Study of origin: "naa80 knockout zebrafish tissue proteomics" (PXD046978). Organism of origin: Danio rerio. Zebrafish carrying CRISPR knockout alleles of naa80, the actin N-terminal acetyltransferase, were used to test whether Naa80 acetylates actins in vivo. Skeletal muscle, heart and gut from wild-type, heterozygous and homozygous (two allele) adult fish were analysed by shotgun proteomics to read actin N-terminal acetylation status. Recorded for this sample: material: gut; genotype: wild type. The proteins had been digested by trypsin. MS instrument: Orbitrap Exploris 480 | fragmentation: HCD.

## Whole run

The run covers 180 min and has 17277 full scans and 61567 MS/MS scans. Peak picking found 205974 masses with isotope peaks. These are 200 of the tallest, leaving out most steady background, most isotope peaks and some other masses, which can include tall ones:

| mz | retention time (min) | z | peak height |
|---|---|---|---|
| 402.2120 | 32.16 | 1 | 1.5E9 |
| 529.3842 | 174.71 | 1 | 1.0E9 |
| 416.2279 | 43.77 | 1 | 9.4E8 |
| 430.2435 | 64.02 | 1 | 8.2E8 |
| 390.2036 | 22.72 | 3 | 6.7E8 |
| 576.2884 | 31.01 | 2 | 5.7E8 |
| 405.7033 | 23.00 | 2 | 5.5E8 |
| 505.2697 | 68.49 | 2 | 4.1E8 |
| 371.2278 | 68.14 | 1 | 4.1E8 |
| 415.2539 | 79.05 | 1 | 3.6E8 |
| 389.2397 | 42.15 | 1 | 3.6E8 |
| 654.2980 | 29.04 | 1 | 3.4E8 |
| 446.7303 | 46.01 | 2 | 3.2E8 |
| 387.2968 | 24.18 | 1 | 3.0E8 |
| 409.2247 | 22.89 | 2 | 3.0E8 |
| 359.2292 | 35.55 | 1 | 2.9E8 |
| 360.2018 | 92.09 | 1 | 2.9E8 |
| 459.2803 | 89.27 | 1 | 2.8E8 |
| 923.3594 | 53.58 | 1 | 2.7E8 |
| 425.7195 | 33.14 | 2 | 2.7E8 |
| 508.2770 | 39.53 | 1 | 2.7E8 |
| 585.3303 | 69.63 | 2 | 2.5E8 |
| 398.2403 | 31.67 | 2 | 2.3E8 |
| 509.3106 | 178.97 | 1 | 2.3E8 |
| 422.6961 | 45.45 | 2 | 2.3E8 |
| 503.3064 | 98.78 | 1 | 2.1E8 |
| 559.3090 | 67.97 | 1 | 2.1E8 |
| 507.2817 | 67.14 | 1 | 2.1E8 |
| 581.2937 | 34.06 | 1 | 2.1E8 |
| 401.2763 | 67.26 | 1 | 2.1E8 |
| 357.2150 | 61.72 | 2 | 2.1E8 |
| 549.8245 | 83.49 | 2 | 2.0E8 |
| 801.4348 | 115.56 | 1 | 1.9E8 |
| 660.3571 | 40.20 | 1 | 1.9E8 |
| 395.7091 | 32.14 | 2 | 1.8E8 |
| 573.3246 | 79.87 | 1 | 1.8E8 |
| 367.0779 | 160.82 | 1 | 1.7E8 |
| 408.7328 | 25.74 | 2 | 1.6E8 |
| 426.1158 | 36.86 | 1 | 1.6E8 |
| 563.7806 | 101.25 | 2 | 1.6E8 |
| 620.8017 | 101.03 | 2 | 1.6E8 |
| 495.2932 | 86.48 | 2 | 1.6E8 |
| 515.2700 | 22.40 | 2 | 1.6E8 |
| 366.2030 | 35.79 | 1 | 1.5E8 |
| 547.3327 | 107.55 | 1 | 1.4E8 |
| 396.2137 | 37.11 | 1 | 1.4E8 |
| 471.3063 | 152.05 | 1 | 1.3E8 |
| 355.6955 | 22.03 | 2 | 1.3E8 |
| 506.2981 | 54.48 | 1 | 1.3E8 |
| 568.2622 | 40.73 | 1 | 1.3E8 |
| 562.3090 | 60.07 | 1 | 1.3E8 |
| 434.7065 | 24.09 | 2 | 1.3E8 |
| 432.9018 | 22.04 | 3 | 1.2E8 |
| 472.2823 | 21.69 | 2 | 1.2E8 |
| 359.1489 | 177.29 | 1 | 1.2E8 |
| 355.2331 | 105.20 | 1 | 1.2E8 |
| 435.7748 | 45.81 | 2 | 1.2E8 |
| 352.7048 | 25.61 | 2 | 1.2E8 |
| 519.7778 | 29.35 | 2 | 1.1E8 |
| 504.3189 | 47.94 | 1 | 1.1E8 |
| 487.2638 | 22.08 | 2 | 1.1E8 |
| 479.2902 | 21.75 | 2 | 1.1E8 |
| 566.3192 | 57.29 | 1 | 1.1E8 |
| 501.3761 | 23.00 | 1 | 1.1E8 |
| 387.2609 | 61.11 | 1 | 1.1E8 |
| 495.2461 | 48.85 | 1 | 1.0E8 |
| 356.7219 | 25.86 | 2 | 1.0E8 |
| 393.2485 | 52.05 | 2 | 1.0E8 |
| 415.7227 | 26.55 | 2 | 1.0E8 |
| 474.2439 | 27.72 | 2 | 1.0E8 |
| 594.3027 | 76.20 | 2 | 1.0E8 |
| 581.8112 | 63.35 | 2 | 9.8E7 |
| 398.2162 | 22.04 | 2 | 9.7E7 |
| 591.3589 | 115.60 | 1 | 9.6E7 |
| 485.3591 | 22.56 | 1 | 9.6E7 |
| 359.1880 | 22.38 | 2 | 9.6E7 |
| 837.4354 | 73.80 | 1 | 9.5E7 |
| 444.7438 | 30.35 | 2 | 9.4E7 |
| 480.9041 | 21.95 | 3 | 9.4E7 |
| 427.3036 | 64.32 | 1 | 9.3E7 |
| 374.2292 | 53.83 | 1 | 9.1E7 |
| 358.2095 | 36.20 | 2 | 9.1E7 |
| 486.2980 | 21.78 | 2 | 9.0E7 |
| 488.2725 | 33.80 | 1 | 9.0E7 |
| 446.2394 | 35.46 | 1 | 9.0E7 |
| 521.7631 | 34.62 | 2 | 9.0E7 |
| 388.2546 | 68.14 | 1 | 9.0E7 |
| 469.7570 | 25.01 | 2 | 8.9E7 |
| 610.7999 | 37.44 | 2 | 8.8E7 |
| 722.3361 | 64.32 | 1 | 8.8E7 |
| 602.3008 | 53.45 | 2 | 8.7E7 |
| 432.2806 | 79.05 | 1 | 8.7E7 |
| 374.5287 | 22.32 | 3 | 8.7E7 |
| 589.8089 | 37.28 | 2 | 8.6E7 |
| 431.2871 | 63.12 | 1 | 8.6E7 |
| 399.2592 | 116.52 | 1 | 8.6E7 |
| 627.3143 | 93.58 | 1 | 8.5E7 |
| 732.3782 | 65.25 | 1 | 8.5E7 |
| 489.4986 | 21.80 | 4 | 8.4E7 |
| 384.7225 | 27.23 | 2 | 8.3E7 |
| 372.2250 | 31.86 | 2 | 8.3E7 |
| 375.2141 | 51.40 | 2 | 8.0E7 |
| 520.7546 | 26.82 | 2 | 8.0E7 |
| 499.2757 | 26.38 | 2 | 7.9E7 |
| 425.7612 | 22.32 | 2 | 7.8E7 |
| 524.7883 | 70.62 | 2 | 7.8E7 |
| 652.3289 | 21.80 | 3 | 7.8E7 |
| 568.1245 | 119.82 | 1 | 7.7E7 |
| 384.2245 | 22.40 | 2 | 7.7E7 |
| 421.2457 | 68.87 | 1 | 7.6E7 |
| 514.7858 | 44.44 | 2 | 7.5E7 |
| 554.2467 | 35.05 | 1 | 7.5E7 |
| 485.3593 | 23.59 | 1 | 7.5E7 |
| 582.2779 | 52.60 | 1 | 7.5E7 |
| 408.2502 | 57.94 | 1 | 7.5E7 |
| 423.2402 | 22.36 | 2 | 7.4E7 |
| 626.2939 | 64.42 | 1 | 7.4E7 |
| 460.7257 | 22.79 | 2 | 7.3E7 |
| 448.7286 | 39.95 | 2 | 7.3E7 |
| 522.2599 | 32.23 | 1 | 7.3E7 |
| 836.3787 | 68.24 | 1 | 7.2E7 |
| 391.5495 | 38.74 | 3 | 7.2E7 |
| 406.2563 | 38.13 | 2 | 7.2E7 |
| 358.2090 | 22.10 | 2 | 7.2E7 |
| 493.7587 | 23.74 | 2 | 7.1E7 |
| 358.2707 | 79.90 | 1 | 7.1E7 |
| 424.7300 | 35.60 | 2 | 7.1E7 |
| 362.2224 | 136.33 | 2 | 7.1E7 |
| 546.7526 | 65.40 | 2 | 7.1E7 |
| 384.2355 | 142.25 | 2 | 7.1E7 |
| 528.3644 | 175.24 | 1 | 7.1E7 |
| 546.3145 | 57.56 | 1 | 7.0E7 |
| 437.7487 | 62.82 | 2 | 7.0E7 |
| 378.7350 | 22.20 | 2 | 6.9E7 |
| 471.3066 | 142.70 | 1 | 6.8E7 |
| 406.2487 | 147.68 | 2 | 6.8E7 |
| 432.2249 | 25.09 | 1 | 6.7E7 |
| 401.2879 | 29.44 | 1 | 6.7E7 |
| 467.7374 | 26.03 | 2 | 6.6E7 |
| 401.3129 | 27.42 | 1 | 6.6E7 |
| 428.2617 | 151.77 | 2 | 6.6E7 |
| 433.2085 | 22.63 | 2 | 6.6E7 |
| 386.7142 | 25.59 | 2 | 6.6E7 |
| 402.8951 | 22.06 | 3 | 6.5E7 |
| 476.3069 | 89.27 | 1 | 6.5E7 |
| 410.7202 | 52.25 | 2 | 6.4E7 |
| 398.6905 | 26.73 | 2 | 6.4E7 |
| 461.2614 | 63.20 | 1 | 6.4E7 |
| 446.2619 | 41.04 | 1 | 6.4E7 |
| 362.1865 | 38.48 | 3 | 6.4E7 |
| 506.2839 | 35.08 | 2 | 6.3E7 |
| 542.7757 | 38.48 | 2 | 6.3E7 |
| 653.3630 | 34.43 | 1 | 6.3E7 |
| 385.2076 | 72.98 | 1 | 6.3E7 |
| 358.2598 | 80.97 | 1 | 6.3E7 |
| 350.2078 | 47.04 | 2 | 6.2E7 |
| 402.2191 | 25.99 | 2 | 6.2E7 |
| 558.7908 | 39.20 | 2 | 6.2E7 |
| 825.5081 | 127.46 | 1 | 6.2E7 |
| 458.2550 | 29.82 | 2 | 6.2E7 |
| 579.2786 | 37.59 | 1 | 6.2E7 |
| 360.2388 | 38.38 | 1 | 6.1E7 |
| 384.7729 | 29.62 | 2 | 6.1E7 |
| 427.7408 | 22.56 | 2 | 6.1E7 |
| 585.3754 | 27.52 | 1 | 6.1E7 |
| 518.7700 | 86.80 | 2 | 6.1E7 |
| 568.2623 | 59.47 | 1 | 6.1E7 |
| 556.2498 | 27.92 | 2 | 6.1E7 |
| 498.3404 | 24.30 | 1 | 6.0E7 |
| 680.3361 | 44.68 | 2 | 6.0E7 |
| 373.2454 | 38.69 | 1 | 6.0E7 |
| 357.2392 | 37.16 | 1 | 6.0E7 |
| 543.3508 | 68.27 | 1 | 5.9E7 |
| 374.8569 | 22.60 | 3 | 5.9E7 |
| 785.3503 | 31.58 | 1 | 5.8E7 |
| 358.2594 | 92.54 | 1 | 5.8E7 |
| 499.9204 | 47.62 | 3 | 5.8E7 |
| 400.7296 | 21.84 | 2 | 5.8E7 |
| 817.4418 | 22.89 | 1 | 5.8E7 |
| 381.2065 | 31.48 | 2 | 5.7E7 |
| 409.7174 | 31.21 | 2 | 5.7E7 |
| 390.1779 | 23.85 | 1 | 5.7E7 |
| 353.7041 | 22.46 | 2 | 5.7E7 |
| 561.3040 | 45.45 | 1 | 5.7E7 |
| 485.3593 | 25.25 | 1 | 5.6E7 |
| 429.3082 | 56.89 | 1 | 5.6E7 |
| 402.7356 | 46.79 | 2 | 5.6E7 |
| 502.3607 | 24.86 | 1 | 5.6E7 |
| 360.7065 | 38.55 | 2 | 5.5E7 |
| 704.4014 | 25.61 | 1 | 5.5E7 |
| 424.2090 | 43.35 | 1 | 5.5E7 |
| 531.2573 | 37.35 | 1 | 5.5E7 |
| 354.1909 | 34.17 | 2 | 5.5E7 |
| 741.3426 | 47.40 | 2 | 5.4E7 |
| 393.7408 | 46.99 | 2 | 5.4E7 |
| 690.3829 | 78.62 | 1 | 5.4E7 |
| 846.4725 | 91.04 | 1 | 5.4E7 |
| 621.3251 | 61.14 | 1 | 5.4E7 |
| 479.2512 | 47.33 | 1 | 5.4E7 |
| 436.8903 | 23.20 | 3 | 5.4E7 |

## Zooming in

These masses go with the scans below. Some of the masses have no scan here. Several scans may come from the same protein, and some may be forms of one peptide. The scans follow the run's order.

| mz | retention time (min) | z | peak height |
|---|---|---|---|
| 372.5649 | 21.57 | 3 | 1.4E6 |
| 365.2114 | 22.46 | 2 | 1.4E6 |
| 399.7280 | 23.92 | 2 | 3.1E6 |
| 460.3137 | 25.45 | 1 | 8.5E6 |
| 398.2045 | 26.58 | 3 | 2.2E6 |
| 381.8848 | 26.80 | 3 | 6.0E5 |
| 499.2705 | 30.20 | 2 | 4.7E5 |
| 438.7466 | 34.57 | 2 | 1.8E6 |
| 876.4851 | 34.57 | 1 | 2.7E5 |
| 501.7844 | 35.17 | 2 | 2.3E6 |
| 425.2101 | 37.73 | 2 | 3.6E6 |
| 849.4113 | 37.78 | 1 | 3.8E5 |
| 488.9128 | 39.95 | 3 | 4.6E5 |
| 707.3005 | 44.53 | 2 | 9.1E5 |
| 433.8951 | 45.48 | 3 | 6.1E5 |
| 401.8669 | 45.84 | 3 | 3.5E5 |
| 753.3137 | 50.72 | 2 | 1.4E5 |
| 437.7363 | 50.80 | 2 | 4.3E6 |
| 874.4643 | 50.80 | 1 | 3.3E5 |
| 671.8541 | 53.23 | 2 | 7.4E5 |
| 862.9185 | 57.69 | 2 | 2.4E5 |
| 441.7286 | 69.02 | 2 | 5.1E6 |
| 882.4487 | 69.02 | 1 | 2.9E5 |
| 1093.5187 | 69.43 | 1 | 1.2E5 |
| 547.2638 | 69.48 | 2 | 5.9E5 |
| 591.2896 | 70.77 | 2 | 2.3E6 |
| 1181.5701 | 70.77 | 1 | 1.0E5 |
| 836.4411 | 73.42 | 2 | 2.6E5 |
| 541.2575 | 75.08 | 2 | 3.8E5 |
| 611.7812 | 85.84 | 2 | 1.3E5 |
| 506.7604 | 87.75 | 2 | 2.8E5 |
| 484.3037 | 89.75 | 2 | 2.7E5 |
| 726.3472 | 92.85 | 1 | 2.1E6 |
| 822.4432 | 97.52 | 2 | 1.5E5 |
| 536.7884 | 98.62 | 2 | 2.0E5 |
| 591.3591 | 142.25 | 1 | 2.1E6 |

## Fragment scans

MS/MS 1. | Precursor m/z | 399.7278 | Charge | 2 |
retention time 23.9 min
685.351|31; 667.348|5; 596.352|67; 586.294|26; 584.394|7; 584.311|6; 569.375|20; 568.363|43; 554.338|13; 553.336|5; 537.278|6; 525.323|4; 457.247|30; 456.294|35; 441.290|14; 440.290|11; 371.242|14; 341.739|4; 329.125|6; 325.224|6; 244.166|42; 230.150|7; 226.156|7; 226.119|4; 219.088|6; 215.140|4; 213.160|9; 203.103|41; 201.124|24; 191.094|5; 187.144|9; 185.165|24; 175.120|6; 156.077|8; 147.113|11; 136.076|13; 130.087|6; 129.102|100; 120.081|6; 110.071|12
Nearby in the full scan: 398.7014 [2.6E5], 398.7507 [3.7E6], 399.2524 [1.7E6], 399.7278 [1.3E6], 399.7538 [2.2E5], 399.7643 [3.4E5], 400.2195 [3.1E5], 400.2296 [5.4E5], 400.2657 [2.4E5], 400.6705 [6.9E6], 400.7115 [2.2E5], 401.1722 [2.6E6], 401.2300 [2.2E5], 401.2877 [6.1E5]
Candidate sequences:
- LVEPQGR	probable
Explained peaks: y1 at 175.120 | y4 at 457.247 | y5 at 586.294 | y6 at 685.351 | b2 at 213.160 | y6-H2O at 667.348 | a2 at 185.165

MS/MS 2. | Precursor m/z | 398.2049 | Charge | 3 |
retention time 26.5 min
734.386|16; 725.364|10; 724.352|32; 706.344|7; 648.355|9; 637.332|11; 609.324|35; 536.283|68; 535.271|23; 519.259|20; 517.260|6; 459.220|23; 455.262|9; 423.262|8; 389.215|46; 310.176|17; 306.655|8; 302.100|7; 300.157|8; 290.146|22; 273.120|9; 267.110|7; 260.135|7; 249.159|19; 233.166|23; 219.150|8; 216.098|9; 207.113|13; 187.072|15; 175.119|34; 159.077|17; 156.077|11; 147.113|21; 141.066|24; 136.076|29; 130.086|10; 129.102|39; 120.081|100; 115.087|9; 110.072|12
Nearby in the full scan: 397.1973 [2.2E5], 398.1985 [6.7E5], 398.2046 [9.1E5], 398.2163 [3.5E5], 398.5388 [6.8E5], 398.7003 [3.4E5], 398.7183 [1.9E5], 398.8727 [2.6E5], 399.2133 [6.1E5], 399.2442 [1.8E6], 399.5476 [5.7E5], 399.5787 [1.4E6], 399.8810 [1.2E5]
Candidate sequences:
- SQKDPTFVDR	confident
Explained peaks: y1 at 175.119 | y2 at 290.146 | y3 at 389.215 | y4 at 536.283 | y5 at 637.332 | y6 at 734.386 | b2 at 216.098 | b4 at 459.220 | y2-NH3 at 273.120 | y4-NH3 at 519.259 | y4-NH3^2 at 260.135 | imm F at 120.081

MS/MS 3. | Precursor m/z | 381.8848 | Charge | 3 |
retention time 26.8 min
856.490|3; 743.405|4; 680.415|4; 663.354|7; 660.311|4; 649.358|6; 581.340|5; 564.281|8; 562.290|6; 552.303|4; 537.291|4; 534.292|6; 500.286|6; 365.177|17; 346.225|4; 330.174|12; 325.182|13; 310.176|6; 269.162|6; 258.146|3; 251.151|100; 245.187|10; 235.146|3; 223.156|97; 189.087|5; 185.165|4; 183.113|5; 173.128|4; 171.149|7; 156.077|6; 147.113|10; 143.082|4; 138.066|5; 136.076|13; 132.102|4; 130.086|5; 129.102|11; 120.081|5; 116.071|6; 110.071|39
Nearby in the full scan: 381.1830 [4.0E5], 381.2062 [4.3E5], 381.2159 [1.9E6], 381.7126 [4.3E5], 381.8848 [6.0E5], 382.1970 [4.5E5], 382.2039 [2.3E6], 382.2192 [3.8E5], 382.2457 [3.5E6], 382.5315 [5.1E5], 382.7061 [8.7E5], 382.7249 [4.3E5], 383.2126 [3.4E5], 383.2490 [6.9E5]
Candidate sequences:
- STVIVRPDEK	likely
Explained peaks: y1 at 147.113 | y6 at 743.405 | y7 at 856.490 | b2 at 189.087 | y1-H2O at 129.102 | y1-NH3 at 130.086 | y2-H2O at 258.146

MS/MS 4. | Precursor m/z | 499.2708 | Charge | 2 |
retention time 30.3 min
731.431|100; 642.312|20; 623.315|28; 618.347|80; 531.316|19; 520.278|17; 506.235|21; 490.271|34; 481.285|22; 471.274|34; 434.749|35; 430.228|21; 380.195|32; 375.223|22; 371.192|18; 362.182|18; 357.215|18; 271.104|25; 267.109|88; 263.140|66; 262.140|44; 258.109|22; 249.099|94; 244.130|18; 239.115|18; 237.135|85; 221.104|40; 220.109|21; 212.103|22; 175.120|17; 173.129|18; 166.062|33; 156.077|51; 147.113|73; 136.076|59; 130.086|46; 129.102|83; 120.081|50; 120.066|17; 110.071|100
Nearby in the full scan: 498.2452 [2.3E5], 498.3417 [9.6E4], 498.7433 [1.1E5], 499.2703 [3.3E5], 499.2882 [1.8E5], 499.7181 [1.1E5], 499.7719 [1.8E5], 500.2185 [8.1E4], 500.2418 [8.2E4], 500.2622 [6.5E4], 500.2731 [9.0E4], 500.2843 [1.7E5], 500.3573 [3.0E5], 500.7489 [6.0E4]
Candidate sequences:
- EHLSGVLDK	confident
Explained peaks: y1 at 147.113 | y2 at 262.140 | y3 at 375.223 | y5 at 531.316 | y6 at 618.347 | y7 at 731.431 | y8^2 at 434.749 | b2 at 267.109 | b3 at 380.195 | b6 at 623.315 | y1-H2O at 129.102 | y1-NH3 at 130.086 | y2-H2O at 244.130 | y3-H2O at 357.215 | b2-H2O at 249.099 | b3-H2O at 362.182 | b5-H2O at 506.235 | a2 at 239.115 | imm H at 110.071

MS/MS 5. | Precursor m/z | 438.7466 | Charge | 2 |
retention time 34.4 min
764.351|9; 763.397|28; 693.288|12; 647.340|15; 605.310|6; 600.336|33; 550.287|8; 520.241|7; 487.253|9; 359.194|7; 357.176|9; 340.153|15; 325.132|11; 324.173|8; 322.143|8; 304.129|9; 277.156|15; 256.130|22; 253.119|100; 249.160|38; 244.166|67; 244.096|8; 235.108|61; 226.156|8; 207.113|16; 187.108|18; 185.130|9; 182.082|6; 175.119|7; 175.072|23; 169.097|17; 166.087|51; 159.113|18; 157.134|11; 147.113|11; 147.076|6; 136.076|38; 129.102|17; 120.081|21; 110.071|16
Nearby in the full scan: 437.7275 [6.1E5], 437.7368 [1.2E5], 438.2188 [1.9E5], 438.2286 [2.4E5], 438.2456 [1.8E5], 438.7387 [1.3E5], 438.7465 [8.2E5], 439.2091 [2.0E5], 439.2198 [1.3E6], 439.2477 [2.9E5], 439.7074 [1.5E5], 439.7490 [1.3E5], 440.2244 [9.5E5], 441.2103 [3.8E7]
Candidate sequences:
- IYIQDPK	confident
Explained peaks: y1 at 147.113 | y2 at 244.166 | y3 at 359.194 | y4 at 487.253 | y5 at 600.336 | y6 at 763.397 | b2 at 277.156 | y1-H2O at 129.102 | y2-H2O at 226.156 | a2 at 249.160 | internal IQD at 357.176 | internal YIQD at 520.241 | imm Y at 136.076

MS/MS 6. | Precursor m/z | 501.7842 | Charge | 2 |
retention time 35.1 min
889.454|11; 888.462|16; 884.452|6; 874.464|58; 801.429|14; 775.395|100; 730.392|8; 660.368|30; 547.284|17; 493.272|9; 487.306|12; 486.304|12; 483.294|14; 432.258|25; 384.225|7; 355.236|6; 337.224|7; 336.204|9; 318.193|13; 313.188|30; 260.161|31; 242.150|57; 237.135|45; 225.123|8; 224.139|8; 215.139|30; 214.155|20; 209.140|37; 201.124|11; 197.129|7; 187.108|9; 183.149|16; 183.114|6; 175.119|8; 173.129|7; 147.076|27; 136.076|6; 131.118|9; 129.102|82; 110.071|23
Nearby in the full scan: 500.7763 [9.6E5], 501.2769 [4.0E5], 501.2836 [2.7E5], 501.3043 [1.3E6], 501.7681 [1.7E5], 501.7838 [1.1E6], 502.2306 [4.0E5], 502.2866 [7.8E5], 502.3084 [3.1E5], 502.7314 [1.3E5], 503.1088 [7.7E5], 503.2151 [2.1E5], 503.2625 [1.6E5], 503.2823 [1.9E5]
Candidate sequences:
- KVDLDISGR	confident
Explained peaks: y1 at 175.119 | y4 at 432.258 | y5 at 547.284 | y6 at 660.368 | y7 at 775.395 | y8 at 874.464 | precursor-NH3^2 at 493.272

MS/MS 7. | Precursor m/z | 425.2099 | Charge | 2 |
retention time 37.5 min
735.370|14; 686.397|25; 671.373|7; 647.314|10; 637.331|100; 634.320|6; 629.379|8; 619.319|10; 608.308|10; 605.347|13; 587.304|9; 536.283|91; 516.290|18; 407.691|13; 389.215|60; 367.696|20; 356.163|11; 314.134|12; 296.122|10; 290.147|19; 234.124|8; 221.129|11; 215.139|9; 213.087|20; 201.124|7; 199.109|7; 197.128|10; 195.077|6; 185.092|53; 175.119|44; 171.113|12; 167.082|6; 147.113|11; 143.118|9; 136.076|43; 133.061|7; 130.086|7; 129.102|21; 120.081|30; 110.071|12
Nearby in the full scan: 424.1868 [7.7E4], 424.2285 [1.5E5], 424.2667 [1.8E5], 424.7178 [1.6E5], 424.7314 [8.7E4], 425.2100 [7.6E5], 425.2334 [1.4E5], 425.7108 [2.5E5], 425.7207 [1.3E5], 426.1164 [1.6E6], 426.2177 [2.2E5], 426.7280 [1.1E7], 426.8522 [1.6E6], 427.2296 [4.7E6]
Against scan 2, the neutral mass is about 343.19 Da lighter. Recurring here: scan 2's y1, y2, y3, y4 and y5.
Candidate sequences:
- DPTFVDR	confident
Explained peaks: y1 at 175.119 | y2 at 290.147 | y3 at 389.215 | y4 at 536.283 | y5 at 637.331 | y6^2 at 367.696 | b2 at 213.087 | b3 at 314.134 | y5-H2O at 619.319 | b2-H2O at 195.077 | b3-H2O at 296.122 | a2 at 185.092 | internal PT-CO at 171.113 | internal PT at 199.109 | imm F at 120.081

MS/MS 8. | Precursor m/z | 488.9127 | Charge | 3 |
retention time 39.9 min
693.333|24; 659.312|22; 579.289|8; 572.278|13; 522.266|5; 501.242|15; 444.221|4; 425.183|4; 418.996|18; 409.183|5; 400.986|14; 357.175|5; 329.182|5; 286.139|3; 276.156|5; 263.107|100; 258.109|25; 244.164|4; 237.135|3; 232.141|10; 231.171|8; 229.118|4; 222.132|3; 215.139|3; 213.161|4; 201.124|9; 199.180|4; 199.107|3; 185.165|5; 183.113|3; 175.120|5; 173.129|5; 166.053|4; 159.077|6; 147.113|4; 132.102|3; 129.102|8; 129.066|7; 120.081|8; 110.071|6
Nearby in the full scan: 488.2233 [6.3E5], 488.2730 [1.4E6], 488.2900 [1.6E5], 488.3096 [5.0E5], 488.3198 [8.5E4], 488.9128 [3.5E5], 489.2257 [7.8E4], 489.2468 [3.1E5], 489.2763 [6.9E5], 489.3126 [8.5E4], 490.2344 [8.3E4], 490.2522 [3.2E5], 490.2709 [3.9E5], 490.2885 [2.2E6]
Candidate sequences:
- HVGDLGNISAGPDGR	confident
Explained peaks: y1 at 175.120 | y2 at 232.141 | y4 at 444.221 | y5 at 501.242 | y6 at 572.278 | y7 at 659.312 | b2 at 237.135 | b4 at 409.183 | b5 at 522.266 | b6 at 579.289 | b7 at 693.333 | internal GDL at 286.139 | internal ISAG at 329.182 | imm H at 110.071

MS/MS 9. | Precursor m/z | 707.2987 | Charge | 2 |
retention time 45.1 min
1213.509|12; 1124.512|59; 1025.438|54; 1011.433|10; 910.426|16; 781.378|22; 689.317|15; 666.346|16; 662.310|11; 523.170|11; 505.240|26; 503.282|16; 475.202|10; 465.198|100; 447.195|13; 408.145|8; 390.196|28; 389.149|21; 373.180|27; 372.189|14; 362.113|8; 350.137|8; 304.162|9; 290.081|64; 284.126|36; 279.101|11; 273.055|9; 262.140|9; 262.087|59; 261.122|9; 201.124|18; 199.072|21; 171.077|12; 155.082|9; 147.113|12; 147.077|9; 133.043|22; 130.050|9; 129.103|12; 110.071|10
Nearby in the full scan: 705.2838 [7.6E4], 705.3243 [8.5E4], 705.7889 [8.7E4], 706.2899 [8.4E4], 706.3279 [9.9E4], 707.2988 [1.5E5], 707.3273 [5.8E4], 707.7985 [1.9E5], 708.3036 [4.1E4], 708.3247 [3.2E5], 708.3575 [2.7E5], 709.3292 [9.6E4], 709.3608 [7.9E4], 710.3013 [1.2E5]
Candidate sequences:
- C[+57.0215]EVDEDYIQDK	confident
Explained peaks: y1 at 147.113 | y2 at 262.140 | y3 at 390.196 | y4 at 503.282 | y5 at 666.346 | y6 at 781.378 | y8 at 1025.438 | y9 at 1124.512 | b2 at 290.081 | b3 at 389.149 | y1-H2O at 129.103 | y3-H2O at 372.189 | y7-NH3^2 at 447.195 | a1 at 133.043 | a2 at 262.087 | internal DEDY at 523.170

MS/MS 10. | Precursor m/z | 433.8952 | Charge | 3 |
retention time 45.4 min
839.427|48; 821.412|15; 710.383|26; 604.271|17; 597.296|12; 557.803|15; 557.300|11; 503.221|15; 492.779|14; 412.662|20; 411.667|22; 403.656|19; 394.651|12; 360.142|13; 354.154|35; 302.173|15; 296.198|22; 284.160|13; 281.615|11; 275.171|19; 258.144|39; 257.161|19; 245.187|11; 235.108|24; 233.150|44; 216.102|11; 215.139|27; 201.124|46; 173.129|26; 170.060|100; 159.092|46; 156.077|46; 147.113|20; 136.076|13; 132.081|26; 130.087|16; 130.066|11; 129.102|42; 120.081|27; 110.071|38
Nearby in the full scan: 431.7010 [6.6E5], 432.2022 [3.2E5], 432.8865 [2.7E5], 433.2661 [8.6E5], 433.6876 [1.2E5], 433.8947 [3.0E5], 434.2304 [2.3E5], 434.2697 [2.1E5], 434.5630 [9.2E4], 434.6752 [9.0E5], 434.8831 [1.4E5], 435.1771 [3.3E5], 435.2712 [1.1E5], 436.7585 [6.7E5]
Candidate sequences:
- WELVRPEDQK	probable
Explained peaks: y1 at 147.113 | y2 at 275.171 | y8^2 at 492.779 | y9^2 at 557.300 | y1-H2O at 129.102 | y1-NH3 at 130.087 | y2-H2O at 257.161 | y2-NH3 at 258.144 | imm W at 159.092 | y9^2 isotope at 557.803

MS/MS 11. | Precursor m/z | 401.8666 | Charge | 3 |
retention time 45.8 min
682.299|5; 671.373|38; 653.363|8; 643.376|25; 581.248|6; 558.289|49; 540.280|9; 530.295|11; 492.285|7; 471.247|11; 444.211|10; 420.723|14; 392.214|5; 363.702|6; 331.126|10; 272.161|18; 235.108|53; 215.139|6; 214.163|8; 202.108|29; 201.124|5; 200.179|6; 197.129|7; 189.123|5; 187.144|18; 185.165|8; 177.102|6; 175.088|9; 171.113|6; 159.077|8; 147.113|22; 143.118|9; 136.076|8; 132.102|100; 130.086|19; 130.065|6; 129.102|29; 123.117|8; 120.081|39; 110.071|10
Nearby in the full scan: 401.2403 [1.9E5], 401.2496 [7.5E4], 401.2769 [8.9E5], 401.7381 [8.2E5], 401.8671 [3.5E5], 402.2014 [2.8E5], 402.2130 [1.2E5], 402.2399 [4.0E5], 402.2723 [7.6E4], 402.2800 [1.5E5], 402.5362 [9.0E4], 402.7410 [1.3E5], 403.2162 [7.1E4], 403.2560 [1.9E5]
Candidate sequences:
- DFTGGPHMTIK	confident
Explained peaks: y1 at 147.113 | y4 at 492.285 | y6^2 at 363.702 | y7^2 at 392.214 | y8^2 at 420.723 | y9^2 at 471.247 | y1-H2O at 129.102 | y1-NH3 at 130.086 | a2 at 235.108 | imm H at 110.071 | imm F at 120.081

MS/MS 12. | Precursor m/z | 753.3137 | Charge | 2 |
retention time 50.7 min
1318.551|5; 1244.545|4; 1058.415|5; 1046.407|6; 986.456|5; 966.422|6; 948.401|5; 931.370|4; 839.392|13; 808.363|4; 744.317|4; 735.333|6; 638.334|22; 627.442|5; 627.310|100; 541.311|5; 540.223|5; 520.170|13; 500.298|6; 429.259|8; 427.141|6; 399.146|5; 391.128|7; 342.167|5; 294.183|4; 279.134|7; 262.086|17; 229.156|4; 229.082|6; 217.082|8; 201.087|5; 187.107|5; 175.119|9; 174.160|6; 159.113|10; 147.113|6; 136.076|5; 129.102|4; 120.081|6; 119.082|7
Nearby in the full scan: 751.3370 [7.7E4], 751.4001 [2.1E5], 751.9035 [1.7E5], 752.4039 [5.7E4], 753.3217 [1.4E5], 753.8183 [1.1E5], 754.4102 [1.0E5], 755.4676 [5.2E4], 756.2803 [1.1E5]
Candidate sequences:
- TC[+57.0215]EEFPDPPEER	confident
Explained peaks: y1 at 175.119 | y5 at 627.310 | y7 at 839.392 | y8 at 986.456 | y10 at 1244.545 | b2 at 262.086 | b3 at 391.128 | b4 at 520.170 | precursor-H2O^2 at 744.317 | imm F at 120.081

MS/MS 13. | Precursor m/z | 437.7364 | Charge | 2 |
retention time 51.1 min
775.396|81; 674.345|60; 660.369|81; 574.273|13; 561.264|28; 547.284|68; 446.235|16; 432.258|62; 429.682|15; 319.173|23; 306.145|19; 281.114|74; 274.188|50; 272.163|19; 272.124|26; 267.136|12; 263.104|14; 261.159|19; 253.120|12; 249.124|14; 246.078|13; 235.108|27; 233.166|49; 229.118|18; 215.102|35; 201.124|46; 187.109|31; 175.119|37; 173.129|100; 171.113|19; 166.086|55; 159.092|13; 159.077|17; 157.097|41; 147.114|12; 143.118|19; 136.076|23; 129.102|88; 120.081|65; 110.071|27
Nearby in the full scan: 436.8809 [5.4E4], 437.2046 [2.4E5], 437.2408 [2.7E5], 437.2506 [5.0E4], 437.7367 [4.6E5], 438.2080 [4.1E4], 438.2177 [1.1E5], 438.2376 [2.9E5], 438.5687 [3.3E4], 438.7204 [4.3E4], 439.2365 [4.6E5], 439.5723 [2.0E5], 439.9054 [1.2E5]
Compared with scan 6, this peptide measures about 128.10 Da lighter. Recurring here: that scan's y1, y4, y5, y6 and y7.
Candidate sequences:
- VDLDISGR	confident
Explained peaks: y1 at 175.119 | y3 at 319.173 | y4 at 432.258 | y5 at 547.284 | y6 at 660.369 | y7 at 775.396 | b2 at 215.102 | a2 at 187.109

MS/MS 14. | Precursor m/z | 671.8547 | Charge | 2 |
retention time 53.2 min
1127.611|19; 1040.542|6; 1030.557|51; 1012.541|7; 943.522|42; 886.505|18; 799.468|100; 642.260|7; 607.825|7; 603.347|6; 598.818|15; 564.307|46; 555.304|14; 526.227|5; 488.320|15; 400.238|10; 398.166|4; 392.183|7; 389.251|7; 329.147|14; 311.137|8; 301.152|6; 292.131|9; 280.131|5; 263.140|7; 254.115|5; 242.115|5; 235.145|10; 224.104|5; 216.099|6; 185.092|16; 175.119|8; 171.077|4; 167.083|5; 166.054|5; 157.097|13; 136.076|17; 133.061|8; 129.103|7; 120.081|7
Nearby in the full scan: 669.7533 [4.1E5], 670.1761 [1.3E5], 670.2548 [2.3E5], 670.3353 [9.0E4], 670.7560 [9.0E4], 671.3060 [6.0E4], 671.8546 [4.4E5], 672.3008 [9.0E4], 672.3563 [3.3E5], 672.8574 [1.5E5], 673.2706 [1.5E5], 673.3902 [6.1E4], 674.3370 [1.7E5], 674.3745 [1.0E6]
Candidate sequences:
- AGSPSGSPVDVTIR	confident
Explained peaks: y1 at 175.119 | y3 at 389.251 | y4 at 488.320 | y5 at 603.347 | y7 at 799.468 | y7^2 at 400.238 | y8 at 886.505 | y9 at 943.522 | y10 at 1030.557 | y11 at 1127.611 | y11^2 at 564.307 | y12^2 at 607.825 | b3 at 216.099 | y10-H2O at 1012.541 | y11-H2O^2 at 555.304 | y12-H2O^2 at 598.818 | b7-H2O at 526.227 | internal SP-CO at 157.097 | internal SP-H2O at 167.083 | internal SP at 185.092 | internal GSP-H2O at 224.104 | internal GSP at 242.115 | internal GSPS at 329.147

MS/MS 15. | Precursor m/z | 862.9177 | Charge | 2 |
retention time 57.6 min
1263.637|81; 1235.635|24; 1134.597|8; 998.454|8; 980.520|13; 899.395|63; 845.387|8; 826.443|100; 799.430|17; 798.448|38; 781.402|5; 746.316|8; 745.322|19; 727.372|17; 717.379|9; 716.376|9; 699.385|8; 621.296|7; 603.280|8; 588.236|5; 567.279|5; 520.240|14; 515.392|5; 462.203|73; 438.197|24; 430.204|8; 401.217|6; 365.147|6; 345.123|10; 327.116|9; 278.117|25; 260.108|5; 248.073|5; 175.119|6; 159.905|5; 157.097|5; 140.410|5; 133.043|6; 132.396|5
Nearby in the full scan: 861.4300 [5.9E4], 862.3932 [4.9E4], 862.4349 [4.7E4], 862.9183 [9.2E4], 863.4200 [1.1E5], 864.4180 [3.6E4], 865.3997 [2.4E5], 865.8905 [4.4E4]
Candidate sequences: no peptide assigned

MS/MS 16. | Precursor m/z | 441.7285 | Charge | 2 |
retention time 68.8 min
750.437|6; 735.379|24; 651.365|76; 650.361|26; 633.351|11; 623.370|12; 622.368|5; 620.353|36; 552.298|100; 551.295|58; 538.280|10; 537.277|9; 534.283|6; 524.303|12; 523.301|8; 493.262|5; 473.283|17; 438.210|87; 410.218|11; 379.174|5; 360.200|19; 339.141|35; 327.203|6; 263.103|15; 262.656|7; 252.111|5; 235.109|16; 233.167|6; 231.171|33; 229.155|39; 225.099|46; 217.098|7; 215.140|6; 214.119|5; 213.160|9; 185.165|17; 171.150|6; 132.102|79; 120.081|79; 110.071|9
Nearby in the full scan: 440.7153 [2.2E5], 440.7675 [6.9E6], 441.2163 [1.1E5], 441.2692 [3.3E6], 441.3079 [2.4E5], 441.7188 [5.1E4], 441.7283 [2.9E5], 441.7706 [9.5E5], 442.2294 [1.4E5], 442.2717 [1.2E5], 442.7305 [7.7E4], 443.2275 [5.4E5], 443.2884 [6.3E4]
Candidate sequences:
- FDFIQGR	probable
Explained peaks: y3 at 360.200 | y4 at 473.283 | y5 at 620.353 | y6 at 735.379 | b2 at 263.103 | a2 at 235.109 | imm F at 120.081

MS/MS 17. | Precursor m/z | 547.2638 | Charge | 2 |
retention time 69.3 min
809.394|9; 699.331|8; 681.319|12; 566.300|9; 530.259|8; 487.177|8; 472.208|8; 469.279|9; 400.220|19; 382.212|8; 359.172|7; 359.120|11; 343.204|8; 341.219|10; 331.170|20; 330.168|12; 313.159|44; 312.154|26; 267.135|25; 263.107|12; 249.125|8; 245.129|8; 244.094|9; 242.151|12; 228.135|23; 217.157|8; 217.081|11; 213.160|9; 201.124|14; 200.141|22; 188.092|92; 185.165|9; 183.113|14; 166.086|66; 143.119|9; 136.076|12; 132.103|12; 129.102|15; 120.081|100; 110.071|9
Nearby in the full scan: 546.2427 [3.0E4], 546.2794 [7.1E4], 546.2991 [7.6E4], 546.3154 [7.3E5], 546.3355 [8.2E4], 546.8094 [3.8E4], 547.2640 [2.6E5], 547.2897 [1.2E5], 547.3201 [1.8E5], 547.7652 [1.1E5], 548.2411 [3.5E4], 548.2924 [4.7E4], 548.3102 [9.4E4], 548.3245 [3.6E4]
Candidate sequences:
- QVIQDDQTF	confident
Explained peaks: y1 at 166.086 | y2 at 267.135 | b2 at 228.135 | b3 at 341.219 | b4 at 469.279 | b6 at 699.331 | y2-H2O at 249.125 | b5-H2O at 566.300 | b6-H2O at 681.319 | a2 at 200.141 | internal VI-CO at 185.165 | internal VI at 213.160 | internal IQ at 242.151 | internal QD at 244.094 | internal QDD at 359.120 | internal IQDD at 472.208 | internal QDDQ at 487.177 | imm F at 120.081

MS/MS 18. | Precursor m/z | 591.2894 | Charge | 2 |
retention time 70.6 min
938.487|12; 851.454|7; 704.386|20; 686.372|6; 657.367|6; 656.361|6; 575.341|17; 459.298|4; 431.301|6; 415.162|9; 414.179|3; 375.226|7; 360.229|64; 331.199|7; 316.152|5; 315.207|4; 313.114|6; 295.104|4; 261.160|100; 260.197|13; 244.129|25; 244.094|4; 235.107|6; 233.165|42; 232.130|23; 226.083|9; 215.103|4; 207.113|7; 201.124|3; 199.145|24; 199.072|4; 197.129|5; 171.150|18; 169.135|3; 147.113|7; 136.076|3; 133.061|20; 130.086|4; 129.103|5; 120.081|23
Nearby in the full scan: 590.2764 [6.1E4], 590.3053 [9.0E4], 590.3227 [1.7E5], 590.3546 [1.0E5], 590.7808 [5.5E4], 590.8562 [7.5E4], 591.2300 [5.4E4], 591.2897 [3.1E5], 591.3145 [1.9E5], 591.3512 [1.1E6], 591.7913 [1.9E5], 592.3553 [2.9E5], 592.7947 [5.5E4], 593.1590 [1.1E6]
Candidate sequences:
- ENSFESIDLK	confident
Explained peaks: y1 at 147.113 | y2 at 260.197 | y3 at 375.226 | y5 at 575.341 | y6 at 704.386 | y7 at 851.454 | y8 at 938.487 | b2 at 244.094 | y1-H2O at 129.103 | y1-NH3 at 130.086 | y6-H2O at 686.372 | b2-H2O at 226.083 | b3-H2O at 313.114 | internal SID at 316.152 | imm F at 120.081

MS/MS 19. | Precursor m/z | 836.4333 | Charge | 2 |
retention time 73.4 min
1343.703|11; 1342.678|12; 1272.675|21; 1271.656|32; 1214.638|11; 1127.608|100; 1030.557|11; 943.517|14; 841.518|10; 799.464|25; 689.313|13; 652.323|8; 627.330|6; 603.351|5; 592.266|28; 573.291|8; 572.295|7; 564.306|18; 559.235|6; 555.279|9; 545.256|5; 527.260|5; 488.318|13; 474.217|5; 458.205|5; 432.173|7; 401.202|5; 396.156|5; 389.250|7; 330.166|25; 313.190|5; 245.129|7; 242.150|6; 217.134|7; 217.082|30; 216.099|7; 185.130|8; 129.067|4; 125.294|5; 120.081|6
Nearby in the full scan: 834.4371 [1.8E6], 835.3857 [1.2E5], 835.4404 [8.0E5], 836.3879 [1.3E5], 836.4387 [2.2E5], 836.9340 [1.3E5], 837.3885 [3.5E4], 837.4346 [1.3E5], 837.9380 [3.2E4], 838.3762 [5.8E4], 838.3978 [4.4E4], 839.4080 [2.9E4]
Compared with scan 14, the neutral mass is about 329.16 Da heavier. Recurring here: scan 14's y3, y4, y5, y7, y9, y10, y11 and y11^2. Moved by the same mass: that scan's b3 to 545.256 (b6 here).
Candidate sequences:
- SEIAGSPSGSPVDVTIR	confident
Explained peaks: y3 at 389.250 | y4 at 488.318 | y5 at 603.351 | y7 at 799.464 | y9 at 943.517 | y10 at 1030.557 | y11 at 1127.608 | y11^2 at 564.306 | y12 at 1214.638 | y13 at 1271.656 | b2 at 217.082 | b3 at 330.166 | b4 at 401.202 | b6 at 545.256 | y13-H2O^2 at 627.330 | internal AG at 129.067 | internal IA at 185.130 | internal AGS at 216.099 | internal IAG at 242.150

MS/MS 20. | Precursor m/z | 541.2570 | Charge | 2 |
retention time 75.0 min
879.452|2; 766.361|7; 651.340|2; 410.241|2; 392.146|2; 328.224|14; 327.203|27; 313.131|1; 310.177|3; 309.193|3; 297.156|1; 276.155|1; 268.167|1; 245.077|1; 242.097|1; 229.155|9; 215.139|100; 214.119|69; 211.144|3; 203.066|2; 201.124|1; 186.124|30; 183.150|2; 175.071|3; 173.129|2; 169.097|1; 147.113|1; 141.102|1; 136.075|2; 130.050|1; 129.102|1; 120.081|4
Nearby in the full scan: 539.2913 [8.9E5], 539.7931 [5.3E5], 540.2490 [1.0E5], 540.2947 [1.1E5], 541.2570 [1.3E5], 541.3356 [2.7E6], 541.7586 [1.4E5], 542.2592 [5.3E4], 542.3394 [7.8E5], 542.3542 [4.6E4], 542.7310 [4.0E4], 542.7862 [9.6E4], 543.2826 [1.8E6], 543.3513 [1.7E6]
Candidate sequences:
- DSLDEFVEK	probable
Explained peaks: y1 at 147.113 | y2 at 276.155 | y5 at 651.340 | y6 at 766.361 | y7 at 879.452 | b2 at 203.066 | y1-H2O at 129.102 | a2 at 175.071 | imm F at 120.081

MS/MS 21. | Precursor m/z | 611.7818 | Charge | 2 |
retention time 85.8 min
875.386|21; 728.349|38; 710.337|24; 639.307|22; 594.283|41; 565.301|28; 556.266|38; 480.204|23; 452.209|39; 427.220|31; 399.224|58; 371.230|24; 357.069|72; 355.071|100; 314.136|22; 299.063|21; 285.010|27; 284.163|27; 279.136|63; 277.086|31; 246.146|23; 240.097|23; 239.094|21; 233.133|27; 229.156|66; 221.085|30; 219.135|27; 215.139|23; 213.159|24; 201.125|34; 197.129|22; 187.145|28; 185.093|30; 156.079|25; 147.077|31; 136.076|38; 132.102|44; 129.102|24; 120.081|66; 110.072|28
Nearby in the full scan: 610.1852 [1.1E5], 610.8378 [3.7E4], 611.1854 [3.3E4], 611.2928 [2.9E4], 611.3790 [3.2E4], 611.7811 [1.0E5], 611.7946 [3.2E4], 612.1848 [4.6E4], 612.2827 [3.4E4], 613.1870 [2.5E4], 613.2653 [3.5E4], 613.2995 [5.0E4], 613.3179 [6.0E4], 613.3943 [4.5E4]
Candidate sequences:
- PSELETAM[+15.9949]ESL	confident
Explained peaks: y1 at 132.102 | y2 at 219.135 | b2 at 185.093 | b3 at 314.136 | b4 at 427.220 | b5 at 556.266 | b7 at 728.349 | b8 at 875.386 | y2-H2O at 201.125 | b6-H2O at 639.307 | b7-H2O at 710.337 | a4 at 399.224

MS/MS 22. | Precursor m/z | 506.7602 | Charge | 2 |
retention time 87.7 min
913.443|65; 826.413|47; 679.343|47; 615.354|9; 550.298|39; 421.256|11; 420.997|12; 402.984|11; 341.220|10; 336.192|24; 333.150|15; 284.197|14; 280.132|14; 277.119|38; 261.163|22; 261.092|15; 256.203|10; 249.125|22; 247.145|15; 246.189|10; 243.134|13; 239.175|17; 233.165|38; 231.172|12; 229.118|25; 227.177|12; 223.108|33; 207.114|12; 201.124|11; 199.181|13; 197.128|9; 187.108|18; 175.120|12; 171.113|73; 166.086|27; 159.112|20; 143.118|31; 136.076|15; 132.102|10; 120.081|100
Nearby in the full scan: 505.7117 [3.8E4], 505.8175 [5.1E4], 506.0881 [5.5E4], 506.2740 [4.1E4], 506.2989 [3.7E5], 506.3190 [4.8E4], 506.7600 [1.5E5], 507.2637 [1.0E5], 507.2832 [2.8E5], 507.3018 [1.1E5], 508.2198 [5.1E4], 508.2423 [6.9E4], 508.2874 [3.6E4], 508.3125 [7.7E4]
Candidate sequences:
- VSFEEFVR	confident
Explained peaks: y1 at 175.120 | y3 at 421.256 | y4 at 550.298 | y5 at 679.343 | y6 at 826.413 | y7 at 913.443 | b2 at 187.108 | a2 at 159.112 | imm F at 120.081

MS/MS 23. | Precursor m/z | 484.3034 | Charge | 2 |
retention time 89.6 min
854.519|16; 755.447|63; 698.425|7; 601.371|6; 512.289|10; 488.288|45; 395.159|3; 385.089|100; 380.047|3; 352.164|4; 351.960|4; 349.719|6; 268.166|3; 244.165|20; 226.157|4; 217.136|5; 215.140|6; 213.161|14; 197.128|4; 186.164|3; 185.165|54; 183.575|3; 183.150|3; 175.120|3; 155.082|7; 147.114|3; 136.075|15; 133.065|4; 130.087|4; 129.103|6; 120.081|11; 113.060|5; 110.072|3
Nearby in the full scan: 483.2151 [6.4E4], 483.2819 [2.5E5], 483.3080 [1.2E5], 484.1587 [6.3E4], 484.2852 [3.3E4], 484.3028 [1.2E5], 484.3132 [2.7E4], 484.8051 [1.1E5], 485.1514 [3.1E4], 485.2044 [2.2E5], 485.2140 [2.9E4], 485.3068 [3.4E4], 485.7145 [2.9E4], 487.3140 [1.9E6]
Candidate sequences:
- IVGPLPFPK	confident
Explained peaks: y1 at 147.114 | y2 at 244.165 | y4 at 488.288 | y5 at 601.371 | y6 at 698.425 | y6^2 at 349.719 | y7 at 755.447 | y8 at 854.519 | b2 at 213.161 | y1-H2O at 129.103 | y1-NH3 at 130.087 | y2-H2O at 226.157 | a2 at 185.165 | internal GP at 155.082 | internal GPL at 268.166 | imm F at 120.081

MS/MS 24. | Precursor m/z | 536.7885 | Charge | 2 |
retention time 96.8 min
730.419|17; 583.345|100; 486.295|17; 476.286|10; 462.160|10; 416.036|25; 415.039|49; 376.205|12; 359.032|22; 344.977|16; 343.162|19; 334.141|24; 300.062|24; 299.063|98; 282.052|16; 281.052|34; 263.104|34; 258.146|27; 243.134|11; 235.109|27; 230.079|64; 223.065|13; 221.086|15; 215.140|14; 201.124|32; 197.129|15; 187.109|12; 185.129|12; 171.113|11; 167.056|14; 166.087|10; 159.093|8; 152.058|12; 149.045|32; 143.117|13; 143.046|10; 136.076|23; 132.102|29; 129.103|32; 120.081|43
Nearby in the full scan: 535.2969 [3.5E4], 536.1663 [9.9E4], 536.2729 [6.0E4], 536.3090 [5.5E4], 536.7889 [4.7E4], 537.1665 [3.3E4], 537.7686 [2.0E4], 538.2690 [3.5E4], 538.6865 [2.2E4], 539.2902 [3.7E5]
Candidate sequences:
- DNLFPPELK	likely
Explained peaks: y4 at 486.295 | y5 at 583.345 | y6 at 730.419 | b2 at 230.079 | b3 at 343.162 | y1-H2O at 129.103 | imm F at 120.081

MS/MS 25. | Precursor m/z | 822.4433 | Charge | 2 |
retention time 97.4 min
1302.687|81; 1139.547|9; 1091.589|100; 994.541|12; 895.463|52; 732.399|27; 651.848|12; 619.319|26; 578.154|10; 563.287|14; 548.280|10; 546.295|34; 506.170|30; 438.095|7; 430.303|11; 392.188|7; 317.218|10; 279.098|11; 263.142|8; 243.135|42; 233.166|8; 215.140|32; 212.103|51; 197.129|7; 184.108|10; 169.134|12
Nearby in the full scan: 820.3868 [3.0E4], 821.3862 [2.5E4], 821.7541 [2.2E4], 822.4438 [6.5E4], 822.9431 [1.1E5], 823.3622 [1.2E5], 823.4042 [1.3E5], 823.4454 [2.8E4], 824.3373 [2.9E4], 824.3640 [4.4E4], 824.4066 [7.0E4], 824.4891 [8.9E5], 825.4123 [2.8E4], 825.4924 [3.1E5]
Candidate sequences:
- ELVPNPVYIAQGTSR	confident
Explained peaks: y5 at 548.280 | y6 at 619.319 | y7 at 732.399 | y8 at 895.463 | y9 at 994.541 | y10 at 1091.589 | y10^2 at 546.295 | y12 at 1302.687 | y12^2 at 651.848 | b2 at 243.135 | a2 at 215.140 | internal VP-CO at 169.134 | internal PN-CO at 184.108 | internal VP at 197.129 | internal PN at 212.103 | internal VY at 263.142

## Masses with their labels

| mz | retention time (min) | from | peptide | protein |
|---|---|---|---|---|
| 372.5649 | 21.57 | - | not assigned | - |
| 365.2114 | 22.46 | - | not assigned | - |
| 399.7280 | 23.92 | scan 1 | LVEPQGR | aoc1 |
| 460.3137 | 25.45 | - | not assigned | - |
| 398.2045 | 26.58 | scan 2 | SQKDPTFVDR | s100a10a |
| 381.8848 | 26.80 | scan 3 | STVIVRPDEK (uncertain) | aoc1, if the peptide is right |
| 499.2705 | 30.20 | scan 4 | EHLSGVLDK | aoc1 |
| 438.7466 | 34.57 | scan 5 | IYIQDPK | a2m3b |
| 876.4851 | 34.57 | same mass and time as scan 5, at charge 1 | IYIQDPK | a2m3b |
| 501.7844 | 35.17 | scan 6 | KVDLDISGR | aoc1 |
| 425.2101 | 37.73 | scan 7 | DPTFVDR | s100a10a |
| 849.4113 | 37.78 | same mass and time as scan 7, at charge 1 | DPTFVDR | s100a10a |
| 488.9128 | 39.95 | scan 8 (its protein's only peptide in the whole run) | HVGDLGNISAGPDGR | ccs (rests on one peptide) |
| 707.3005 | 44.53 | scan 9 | C[+57.0215]EVDEDYIQDK | csnk2b |
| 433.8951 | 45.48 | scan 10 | WELVRPEDQK | Uncharacterized protein isoform X1 (A0AC58HNJ4) |
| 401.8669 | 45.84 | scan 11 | DFTGGPHMTIK | Uncharacterized protein isoform X1 (A0AC58HNJ4) |
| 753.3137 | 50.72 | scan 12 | TC[+57.0215]EEFPDPPEER | Counting factor associated protein D-like isoform X1 (A0AC58G515) |
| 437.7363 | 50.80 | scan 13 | VDLDISGR | aoc1 |
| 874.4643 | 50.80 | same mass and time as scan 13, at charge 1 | VDLDISGR | aoc1 |
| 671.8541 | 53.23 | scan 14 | AGSPSGSPVDVTIR | a2m3b |
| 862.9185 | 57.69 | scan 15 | not assigned | - |
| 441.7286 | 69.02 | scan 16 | FDFIQGR | Uncharacterized protein isoform X1 (A0AC58HNJ4) |
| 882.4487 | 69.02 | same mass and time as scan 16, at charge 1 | FDFIQGR | Uncharacterized protein isoform X1 (A0AC58HNJ4) |
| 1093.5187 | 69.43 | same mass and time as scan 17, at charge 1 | QVIQDDQTF | Uncharacterized protein isoform X1 (A0AC58HNJ4) |
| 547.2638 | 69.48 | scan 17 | QVIQDDQTF | Uncharacterized protein isoform X1 (A0AC58HNJ4) |
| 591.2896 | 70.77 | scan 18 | ENSFESIDLK | aoc1 |
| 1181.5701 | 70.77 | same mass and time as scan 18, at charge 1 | ENSFESIDLK | aoc1 |
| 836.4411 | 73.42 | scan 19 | SEIAGSPSGSPVDVTIR | a2m3b |
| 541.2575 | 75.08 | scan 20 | DSLDEFVEK | aoc1 |
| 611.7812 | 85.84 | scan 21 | PSELETAM[+15.9949]ESL | s100a10a |
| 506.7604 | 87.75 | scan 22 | VSFEEFVR | aoc1 |
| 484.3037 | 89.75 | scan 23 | IVGPLPFPK | aoc1 |
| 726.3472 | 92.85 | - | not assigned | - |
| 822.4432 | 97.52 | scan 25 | ELVPNPVYIAQGTSR | Uncharacterized protein isoform X1 (A0AC58HNJ4) |
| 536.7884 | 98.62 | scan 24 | DNLFPPELK (uncertain) | Uncharacterized protein isoform X1 (A0AC58HNJ4), if the peptide is right |
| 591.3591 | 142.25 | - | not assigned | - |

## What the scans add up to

- Scans 1, 4, 6, 13, 18, 20, 22 and 23: 8 peptides of Amine oxidase (aoc1, A0JMP5). These scans cover residues 114-122, 148-156, 243-251, 291-297, 506-524 and 638-645 of its 742 residues. Scan 3 may belong here too.
- Scans 2, 7 and 21: 3 peptides of Protein S100 (s100a10a, Q5XJJ5). These scans cover residues 2-12 and 48-57 of its 102 residues.
- Scans 5, 14 and 19: 3 peptides of Uncharacterized protein LOC100101650 precursor (a2m3b, F1QIP9). These scans cover residues 290-296 and 728-744 of its 1455 residues.
- Scans 10, 11, 16, 17 and 25: 5 peptides of Uncharacterized protein isoform X1 (zgc:136872, A0AC58HNJ4). These scans cover residues 80-101, 123-131, 206-216 and 305-314 of its 693 residues. Scan 24 may belong here too.